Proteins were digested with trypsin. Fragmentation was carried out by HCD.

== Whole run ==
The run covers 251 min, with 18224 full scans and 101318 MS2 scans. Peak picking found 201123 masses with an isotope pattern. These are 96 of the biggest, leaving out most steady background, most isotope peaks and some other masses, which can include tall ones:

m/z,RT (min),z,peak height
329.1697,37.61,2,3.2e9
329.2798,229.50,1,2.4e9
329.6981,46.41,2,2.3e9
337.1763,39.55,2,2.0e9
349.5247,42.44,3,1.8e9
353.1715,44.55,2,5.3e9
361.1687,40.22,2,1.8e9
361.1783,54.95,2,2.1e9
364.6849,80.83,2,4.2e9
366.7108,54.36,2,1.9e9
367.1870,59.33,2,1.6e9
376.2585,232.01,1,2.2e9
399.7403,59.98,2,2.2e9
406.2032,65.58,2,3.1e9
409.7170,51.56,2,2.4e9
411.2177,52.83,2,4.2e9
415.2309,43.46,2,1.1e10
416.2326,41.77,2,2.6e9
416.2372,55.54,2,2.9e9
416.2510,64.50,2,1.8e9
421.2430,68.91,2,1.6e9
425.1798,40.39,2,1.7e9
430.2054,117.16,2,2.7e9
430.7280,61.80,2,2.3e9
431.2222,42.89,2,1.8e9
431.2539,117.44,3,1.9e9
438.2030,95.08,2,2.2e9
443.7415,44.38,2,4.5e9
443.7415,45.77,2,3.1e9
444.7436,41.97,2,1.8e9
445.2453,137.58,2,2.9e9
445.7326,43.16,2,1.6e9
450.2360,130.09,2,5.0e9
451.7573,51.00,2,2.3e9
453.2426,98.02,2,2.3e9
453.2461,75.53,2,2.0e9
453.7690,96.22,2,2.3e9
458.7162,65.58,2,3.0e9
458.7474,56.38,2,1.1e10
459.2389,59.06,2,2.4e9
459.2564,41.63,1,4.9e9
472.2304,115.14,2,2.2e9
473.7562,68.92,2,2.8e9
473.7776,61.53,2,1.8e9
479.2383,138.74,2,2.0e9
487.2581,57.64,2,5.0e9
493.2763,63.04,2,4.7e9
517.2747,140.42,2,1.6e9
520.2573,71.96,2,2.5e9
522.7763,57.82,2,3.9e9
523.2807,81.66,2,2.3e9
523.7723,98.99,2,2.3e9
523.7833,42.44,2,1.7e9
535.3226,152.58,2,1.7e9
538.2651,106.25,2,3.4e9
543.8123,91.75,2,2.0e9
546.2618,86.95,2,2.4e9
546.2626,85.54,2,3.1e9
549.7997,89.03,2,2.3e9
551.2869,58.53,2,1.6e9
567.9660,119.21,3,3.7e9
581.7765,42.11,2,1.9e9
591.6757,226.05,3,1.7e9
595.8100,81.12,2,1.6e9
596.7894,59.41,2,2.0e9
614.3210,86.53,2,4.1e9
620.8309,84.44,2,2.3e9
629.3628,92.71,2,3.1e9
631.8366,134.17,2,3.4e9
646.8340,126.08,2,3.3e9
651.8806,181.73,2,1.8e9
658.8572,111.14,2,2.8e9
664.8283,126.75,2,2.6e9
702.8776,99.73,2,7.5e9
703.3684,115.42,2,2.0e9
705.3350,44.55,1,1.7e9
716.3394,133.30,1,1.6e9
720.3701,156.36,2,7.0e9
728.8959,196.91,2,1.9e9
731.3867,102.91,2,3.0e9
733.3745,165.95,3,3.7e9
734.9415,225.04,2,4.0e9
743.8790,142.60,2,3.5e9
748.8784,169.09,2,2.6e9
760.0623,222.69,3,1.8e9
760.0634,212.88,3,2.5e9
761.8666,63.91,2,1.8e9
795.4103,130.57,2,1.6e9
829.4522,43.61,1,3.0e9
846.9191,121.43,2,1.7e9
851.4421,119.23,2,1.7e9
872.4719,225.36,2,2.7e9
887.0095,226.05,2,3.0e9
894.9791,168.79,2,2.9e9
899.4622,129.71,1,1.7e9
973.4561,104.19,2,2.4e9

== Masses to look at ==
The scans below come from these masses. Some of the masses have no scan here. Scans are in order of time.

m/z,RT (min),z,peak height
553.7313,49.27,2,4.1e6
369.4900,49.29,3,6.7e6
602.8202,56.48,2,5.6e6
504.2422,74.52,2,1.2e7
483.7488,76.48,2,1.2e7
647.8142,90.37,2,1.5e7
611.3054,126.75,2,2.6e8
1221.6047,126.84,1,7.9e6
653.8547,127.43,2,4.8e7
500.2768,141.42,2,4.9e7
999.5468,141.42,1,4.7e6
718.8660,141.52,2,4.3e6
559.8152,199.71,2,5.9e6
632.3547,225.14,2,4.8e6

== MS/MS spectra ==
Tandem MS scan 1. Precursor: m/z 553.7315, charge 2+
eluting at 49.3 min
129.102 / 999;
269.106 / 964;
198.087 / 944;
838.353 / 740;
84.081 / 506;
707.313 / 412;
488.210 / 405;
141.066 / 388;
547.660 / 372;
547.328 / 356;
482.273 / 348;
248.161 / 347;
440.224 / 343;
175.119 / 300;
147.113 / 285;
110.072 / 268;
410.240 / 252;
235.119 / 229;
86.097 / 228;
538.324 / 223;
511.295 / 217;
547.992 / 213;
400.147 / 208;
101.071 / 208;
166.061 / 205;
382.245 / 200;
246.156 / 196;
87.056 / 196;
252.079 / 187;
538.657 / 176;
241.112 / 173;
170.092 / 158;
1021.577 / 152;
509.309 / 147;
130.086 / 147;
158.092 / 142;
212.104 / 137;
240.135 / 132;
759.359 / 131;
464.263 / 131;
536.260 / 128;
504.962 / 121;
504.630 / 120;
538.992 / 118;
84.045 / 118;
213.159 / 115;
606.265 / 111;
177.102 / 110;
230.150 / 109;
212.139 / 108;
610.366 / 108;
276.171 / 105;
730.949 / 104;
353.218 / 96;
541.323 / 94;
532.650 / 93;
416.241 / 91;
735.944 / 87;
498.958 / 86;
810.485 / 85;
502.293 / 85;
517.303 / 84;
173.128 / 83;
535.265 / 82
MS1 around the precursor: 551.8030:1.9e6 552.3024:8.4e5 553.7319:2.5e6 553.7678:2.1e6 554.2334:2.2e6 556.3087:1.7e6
Top hit: MHMTC(cam)AQ(deam)AR [very strong, 98%]
Fragment ions: H immonium 110.072, y1-NH3 158.092, y1 175.119, a2 241.112, y2 246.156, b2 269.106, b3 400.147, y8^2 488.210, y5 606.265, y6 707.313, y7 838.353

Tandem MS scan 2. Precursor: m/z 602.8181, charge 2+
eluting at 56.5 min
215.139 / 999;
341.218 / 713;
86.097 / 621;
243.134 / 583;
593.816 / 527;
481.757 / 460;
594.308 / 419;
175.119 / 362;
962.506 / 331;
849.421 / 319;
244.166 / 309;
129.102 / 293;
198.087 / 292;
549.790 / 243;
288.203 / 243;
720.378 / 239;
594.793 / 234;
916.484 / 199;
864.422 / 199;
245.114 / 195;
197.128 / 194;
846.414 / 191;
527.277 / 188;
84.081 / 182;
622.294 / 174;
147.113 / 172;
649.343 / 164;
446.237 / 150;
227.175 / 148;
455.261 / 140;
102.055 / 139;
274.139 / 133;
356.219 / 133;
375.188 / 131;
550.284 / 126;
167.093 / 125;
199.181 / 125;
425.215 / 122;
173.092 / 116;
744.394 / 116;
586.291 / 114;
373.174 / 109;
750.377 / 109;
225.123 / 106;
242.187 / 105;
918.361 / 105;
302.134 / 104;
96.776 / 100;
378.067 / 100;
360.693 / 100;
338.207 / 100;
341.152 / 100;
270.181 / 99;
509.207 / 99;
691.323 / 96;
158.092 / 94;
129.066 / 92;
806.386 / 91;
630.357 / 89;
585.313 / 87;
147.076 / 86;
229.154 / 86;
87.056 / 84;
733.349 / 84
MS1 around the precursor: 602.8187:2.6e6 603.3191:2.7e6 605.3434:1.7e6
Top hit: EILEAH(cam)NPPK [strong, 90%]
Fragment ions: K-NH3 immonium 84.081, L/I immonium 86.097, N immonium 87.056, a1 102.055, y1-H2O 129.102, y1 147.113, int(IL-CO) 199.181, a2 215.139, b2-H2O 225.123, int(IL) 227.175, b2 243.134, y2 244.166, b3-H2O 338.207, y3 341.218, b3 356.219, y6^2 360.693, y7^2 425.215, y4 455.261, y8^2 481.757, int(EAH(cam)N) 509.207, prec-H2O^2 593.816, prec-NH3^2 594.308, y5 649.343, y6 720.378, b6 750.377, b7-H2O 846.414, y7 849.421, b7 864.422, y8 962.506

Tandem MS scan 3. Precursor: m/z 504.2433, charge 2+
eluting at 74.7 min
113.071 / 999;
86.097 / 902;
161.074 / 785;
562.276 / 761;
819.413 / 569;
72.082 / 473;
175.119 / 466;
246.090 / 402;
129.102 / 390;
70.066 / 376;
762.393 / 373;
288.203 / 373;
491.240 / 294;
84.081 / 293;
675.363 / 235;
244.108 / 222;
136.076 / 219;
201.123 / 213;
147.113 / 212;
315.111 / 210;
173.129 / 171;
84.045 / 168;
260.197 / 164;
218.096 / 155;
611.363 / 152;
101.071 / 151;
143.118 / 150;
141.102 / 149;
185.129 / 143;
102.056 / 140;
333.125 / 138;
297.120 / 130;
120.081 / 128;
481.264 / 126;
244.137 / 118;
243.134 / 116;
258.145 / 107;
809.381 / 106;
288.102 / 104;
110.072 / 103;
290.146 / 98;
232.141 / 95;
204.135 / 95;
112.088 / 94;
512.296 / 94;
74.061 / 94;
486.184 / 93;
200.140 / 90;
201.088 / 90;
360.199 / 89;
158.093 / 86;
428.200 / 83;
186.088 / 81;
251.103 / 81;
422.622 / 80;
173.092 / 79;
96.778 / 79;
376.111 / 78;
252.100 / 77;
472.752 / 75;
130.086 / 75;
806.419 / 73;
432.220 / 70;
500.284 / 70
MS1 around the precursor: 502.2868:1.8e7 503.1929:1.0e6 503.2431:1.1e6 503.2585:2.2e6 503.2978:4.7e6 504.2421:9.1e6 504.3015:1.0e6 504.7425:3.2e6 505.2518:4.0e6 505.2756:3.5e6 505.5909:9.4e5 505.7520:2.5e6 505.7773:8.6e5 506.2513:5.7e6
Top hit: (cam)-MGSIAMQGR [moderate, 80%]; M(cam)GSIAMQGR [very weak, 10%]
Same sequence; the site is what is uncertain.
Fragment ions (best match): Q-NH3 immonium 84.045, L/I immonium 86.097, Q immonium 101.071, R-NH3 immonium 112.088, y1-NH3 158.093, a1 161.074, int(SI-CO) 173.129, y1 175.119, int(IA) 185.129, int(QG) 186.088, int(SI) 201.123, a2 218.096, y2 232.141, b2 246.090, int(GSI) 258.145, b3-H2O 315.111, b3 333.125, y3 360.199, b4-H2O 428.200, y4 491.240, y5 562.276, y6 675.363, y7 762.393, y8 819.413

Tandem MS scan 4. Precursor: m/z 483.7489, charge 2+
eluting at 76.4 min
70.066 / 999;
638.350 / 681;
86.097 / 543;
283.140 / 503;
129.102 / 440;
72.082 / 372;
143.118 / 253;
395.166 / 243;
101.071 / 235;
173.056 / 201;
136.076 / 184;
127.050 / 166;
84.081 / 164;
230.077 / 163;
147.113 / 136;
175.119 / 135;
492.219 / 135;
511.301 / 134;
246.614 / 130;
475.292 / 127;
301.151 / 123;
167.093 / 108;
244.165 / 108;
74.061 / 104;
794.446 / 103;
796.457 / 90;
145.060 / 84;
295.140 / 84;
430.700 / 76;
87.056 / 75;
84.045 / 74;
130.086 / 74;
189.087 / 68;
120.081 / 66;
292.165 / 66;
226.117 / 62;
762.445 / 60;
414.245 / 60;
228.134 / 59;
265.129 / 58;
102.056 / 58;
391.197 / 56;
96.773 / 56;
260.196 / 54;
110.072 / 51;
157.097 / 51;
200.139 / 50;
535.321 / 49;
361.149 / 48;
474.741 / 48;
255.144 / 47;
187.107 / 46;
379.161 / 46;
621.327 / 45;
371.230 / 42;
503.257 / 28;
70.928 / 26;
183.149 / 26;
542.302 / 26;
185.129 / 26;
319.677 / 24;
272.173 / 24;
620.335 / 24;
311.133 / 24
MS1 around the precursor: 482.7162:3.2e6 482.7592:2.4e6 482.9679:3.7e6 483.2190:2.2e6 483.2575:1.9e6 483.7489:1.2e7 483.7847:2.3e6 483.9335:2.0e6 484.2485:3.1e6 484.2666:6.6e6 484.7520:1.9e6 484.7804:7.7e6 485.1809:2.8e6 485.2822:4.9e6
Top hit: GDGVYSQLK [very strong, 99%]
Fragment ions: V immonium 72.082, Q-NH3 immonium 84.045, K-NH3 immonium 84.081, L/I immonium 86.097, Q immonium 101.071, y1-H2O 129.102, y1-NH3 130.086, Y immonium 136.076, a2 145.060, y1 147.113, b2 173.056, b3 230.077, y2 260.196, b4-H2O 311.133, y5^2 319.677, int(YSQ-H2O) 361.149, y3-NH3 371.230, int(YSQ) 379.161, prec-H2O^2 474.741, y4 475.292, y5-H2O 620.335, y5-NH3 621.327, y5 638.350, y7 794.446

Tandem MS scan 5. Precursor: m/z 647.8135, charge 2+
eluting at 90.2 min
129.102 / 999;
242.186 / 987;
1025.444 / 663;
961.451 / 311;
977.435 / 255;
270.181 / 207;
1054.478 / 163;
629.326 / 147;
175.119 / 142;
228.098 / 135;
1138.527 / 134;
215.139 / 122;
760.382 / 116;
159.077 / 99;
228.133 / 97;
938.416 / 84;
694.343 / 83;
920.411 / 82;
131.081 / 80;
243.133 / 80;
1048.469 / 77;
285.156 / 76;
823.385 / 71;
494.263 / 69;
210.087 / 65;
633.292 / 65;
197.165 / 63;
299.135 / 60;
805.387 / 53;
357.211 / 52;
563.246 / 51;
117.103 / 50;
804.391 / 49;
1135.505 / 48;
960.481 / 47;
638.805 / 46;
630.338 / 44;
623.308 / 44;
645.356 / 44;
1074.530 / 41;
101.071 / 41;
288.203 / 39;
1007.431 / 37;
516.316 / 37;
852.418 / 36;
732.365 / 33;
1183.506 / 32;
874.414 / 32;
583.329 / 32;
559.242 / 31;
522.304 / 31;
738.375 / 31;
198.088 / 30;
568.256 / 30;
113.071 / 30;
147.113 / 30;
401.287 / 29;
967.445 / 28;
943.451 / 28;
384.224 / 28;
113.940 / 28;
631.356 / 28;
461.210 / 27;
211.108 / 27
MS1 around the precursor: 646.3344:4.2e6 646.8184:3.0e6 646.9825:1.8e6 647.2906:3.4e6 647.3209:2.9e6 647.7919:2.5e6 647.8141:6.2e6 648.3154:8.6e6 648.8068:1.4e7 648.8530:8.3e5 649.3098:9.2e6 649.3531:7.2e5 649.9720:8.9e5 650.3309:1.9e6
Top hit: (cam)-VLSDESEAM(ox)LK [strong, 85%]
Fragment ions: a1 129.102, y1 147.113, a2 242.186, b2 270.181, b3 357.211, prec-H2O^2 638.805, y6 694.343, y7 823.385, y8-CH4SO 874.414, y8 938.416, y9-CH4SO 961.451, y9-H2O 1007.431, y9 1025.444, y10-CH4SO 1074.530, y10 1138.527

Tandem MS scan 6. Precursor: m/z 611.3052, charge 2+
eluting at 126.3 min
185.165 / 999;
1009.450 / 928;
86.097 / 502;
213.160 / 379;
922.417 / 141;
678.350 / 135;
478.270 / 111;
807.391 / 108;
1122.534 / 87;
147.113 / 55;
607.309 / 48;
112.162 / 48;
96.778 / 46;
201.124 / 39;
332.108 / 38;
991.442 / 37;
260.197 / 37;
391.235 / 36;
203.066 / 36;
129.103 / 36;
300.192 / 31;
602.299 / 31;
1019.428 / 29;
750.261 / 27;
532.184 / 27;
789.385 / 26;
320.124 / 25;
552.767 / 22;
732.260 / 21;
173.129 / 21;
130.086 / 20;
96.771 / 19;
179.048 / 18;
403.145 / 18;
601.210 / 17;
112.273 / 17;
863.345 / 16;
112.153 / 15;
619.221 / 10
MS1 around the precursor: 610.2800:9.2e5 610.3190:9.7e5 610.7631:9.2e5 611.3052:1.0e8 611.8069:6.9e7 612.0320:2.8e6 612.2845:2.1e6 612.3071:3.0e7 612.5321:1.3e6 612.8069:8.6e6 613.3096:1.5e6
Top hit: VLSDESEAMLK [very strong, 99%]
Fragment ions: L/I immonium 86.097, y1-H2O 129.103, y1-NH3 130.086, y1 147.113, int(LS-CO) 173.129, a2 185.165, int(LS) 201.124, int(SD) 203.066, b2 213.160, y2 260.197, b3 300.192, int(SDE) 332.108, y3 391.235, y10-H2O^2 552.767, prec-H2O^2 602.299, y6 678.350, y7-H2O 789.385, y7 807.391, y8 922.417, y9-H2O 991.442, y9 1009.450, y10 1122.534

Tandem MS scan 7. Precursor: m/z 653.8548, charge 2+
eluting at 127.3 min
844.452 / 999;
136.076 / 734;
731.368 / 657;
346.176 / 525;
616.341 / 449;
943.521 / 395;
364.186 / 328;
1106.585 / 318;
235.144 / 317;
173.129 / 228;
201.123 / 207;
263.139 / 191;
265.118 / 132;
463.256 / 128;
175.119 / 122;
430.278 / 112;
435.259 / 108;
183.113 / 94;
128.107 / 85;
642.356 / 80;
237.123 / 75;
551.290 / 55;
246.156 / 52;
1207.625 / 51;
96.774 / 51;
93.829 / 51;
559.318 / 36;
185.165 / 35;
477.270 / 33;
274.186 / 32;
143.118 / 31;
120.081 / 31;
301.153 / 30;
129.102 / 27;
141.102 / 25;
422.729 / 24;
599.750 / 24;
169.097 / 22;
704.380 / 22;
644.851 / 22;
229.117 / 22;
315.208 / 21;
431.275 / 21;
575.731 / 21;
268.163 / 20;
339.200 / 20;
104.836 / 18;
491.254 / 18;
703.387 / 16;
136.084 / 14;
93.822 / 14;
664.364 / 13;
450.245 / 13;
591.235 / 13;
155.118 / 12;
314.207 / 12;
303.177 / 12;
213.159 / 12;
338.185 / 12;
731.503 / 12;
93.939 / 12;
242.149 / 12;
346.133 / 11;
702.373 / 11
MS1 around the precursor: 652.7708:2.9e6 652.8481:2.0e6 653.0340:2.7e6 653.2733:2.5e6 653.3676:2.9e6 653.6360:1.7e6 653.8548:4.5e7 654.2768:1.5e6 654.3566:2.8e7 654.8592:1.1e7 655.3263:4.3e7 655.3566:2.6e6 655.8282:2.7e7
Top hit: VTYVIDGQ(deam)GVVR [very strong, 99%]
Fragment ions: Y immonium 136.076, a2 173.129, y1 175.119, b2-H2O 183.113, int(VI-CO) 185.165, b2 201.123, int(VI) 213.159, int(ID) 229.117, int(YV-CO) 235.144, int(TY-CO) 237.123, int(YV) 263.139, int(TY) 265.118, y2 274.186, b3-H2O 346.176, b3 364.186, y8^2 422.729, y4 430.278, a4 435.259, b4 463.256, int(TYVI) 477.270, y5 559.318, y6 616.341, prec-H2O^2 644.851, y7 731.368, y8 844.452, y9 943.521, y10 1106.585, y11 1207.625

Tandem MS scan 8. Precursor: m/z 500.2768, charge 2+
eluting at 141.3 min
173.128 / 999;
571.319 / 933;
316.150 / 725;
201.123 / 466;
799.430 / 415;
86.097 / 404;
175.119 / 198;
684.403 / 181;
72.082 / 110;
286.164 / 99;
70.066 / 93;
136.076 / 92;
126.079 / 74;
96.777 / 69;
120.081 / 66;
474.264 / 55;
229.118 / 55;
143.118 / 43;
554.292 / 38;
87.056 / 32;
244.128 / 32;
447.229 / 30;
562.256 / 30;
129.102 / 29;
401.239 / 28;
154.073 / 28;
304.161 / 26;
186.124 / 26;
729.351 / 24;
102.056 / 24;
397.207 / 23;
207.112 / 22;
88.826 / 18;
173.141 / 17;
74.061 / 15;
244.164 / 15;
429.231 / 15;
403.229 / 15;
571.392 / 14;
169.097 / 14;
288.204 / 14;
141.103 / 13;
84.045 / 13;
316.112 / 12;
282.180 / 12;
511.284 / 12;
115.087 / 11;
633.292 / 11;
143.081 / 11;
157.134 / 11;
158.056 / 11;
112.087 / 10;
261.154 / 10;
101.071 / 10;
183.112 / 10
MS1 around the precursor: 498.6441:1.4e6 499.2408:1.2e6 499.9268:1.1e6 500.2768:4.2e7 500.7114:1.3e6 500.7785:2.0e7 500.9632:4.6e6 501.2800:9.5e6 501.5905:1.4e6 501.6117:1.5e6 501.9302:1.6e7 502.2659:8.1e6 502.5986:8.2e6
Top hit: SLDIPALDR [strong, 90%]; SLDLPALDR [very weak, 10%]
These differ only by I and L, which have the same mass.
Fragment ions (best match): P immonium 70.066, L/I immonium 86.097, R-NH3 immonium 112.087, int(PA-CO) 141.103, int(PA) 169.097, a2 173.128, y1 175.119, b2-H2O 183.112, b2 201.123, int(LD) 229.118, int(IPA) 282.180, y5^2 286.164, b3 316.150, int(DIPA) 397.207, a4 401.239, y3 403.229, b4 429.231, y4 474.264, y5-NH3 554.292, y5 571.319, y6 684.403, y7 799.430

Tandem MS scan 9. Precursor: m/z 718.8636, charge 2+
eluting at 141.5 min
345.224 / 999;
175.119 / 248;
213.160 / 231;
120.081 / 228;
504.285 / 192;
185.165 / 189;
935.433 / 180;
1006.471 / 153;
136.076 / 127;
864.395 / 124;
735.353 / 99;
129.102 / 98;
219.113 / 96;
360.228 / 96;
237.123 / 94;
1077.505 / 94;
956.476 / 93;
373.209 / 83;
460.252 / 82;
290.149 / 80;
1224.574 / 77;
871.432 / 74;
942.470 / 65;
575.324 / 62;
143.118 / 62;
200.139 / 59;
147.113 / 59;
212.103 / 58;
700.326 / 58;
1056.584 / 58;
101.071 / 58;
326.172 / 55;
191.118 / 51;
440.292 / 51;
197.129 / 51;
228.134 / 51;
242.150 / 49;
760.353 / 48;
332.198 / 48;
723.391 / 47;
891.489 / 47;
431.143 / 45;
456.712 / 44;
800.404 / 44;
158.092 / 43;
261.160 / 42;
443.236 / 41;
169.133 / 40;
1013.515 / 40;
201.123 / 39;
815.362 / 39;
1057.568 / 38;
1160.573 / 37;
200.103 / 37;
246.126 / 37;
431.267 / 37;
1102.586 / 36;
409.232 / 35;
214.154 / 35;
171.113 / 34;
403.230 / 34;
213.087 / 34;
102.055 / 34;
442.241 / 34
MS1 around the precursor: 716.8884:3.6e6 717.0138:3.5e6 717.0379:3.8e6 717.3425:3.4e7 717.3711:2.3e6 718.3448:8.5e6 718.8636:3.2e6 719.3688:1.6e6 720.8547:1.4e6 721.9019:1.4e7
Top hit: VLFAAAEC(cam)APM(ox)IK [strong, 90%]
Fragment ions: E immonium 102.055, F immonium 120.081, y1-H2O 129.102, y1 147.113, a2 185.165, b2 213.160, int(FAA) 290.149, int(LFA) 332.198, b3 360.228, b4 431.267, y4 504.285, y5 575.324, y6 735.353, y7 864.395, y8-CH4SO 871.432, y8 935.433, y9-CH4SO 942.470, y9 1006.471, y10-CH4SO 1013.515, y10 1077.505, y11-CH4SO 1160.573, y11 1224.574

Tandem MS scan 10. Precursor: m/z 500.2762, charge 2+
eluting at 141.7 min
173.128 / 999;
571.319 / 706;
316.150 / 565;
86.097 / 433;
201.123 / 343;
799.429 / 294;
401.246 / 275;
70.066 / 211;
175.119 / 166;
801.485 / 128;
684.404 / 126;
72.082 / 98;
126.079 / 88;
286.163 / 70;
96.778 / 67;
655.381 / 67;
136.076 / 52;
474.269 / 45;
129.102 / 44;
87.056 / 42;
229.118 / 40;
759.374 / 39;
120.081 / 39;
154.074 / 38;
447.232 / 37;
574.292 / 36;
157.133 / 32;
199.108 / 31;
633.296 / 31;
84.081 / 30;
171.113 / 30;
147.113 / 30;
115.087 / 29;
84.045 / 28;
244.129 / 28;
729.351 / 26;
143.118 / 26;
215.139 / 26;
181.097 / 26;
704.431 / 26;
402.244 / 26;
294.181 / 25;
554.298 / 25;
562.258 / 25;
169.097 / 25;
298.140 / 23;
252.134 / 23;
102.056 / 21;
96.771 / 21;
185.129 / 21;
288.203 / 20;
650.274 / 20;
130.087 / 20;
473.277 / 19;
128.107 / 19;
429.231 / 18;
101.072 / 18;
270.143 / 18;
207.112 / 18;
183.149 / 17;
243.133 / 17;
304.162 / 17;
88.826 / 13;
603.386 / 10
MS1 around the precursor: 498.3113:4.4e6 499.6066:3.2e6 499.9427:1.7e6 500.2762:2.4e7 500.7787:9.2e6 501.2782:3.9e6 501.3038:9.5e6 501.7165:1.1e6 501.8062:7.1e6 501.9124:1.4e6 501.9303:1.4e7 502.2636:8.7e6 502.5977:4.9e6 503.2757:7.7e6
The same precursor as scan 8 and at about the same time. Recurring here: that scan's b3, b4, y1, y4, y5, y5^2, y6 and y7.
Top hit: SLDIPALDR [strong, 85%]; SLDLPALDR [very weak, 10%]
These differ only by I and L, which have the same mass.
Fragment ions (best match): P immonium 70.066, L/I immonium 86.097, int(AL-CO) 157.133, int(PA) 169.097, a2 173.128, y1 175.119, int(AL) 185.129, b2 201.123, int(LD) 229.118, y5^2 286.163, b3-H2O 298.140, b3 316.150, b4 429.231, y4 474.269, y5-NH3 554.298, y5 571.319, y6 684.404, y7 799.429

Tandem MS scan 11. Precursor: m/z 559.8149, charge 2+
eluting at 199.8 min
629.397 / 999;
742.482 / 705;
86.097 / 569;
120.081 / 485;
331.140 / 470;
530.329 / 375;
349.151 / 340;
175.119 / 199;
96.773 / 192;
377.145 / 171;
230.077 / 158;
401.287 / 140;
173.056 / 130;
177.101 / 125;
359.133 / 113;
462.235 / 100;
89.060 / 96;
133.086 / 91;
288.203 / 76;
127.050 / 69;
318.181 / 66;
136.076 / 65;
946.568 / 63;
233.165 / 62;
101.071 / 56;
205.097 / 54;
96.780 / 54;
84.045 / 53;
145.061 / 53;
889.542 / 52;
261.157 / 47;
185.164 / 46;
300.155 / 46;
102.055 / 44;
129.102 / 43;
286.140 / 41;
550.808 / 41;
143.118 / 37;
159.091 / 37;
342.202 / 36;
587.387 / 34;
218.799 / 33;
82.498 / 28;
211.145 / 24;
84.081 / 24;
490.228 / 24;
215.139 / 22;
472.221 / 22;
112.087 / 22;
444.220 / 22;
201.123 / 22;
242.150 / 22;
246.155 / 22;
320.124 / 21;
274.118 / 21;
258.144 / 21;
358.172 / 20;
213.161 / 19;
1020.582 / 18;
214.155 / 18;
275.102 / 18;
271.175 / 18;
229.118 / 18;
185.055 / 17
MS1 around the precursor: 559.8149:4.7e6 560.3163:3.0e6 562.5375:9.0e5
Top hit: GDGFIIDLLR [very strong, 99%]
Fragment ions: L/I immonium 86.097, R-NH3 immonium 112.087, F immonium 120.081, a2 145.061, b2 173.056, y1 175.119, int(GF-CO) 177.101, int(ID-CO) 201.123, int(GF) 205.097, int(ID) 229.118, b3 230.077, int(FI-CO) 233.165, int(FI) 261.157, y2-NH3 271.175, y2 288.203, int(GFI) 318.181, int(DGF) 320.124, int(IID) 342.202, a4 349.151, b4-H2O 359.133, b4 377.145, y3 401.287, a5 462.235, b5-H2O 472.221, b5 490.228, prec-H2O^2 550.808, y5 629.397, y6 742.482, y7 889.542, y8 946.568

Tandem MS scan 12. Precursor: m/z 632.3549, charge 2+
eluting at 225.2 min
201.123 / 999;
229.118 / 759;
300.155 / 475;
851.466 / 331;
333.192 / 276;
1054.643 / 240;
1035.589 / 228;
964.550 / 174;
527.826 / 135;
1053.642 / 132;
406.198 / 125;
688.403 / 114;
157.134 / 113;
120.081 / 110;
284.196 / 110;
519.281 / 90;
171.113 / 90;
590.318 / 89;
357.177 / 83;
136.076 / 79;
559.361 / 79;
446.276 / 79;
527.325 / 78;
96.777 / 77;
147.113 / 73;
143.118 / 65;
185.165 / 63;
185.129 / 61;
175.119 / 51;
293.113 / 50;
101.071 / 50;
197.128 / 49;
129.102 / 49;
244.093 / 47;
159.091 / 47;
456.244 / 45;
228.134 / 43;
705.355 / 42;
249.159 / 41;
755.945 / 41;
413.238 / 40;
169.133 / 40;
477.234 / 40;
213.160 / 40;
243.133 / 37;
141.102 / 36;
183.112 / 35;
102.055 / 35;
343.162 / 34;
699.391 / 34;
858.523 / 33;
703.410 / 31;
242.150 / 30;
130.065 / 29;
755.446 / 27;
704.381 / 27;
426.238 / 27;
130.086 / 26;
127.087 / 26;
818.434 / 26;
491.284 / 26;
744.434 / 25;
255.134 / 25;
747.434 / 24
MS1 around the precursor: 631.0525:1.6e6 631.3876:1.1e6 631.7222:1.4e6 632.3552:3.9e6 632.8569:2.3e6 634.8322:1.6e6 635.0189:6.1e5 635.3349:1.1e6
Top hit: DLALYELIWK [very strong, 99%]
Fragment ions: E immonium 102.055, y1-H2O 129.102, y1-NH3 130.086, Y immonium 136.076, y1 147.113, int(LA-CO) 157.134, W immonium 159.091, int(LA) 185.129, a2 201.123, b2 229.118, int(EL) 243.133, int(YE) 293.113, b3 300.155, y2 333.192, int(LYE) 406.198, b4 413.238, y6^2 426.238, y3 446.276, int(ALYE) 477.234, int(LYEL) 519.281, y4 559.361, y5 688.403, b7 818.434, y6 851.466, y7 964.550, y8 1035.589

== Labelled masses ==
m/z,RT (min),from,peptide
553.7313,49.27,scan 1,MHMTC(cam)AQ(deam)AR
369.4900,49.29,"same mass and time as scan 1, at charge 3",MHMTC(cam)AQ(deam)AR
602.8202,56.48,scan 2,EILEAH(cam)NPPK
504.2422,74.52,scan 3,(cam)-MGSIAMQGR (site uncertain)
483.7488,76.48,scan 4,GDGVYSQLK
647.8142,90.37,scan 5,(cam)-VLSDESEAM(ox)LK
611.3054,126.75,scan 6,VLSDESEAMLK
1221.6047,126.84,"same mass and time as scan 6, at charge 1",VLSDESEAMLK
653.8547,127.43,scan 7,VTYVIDGQ(deam)GVVR
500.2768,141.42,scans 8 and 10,SLDIPALDR
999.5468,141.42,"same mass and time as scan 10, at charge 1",SLDIPALDR
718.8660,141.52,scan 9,VLFAAAEC(cam)APM(ox)IK
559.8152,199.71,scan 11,GDGFIIDLLR
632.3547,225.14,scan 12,DLALYELIWK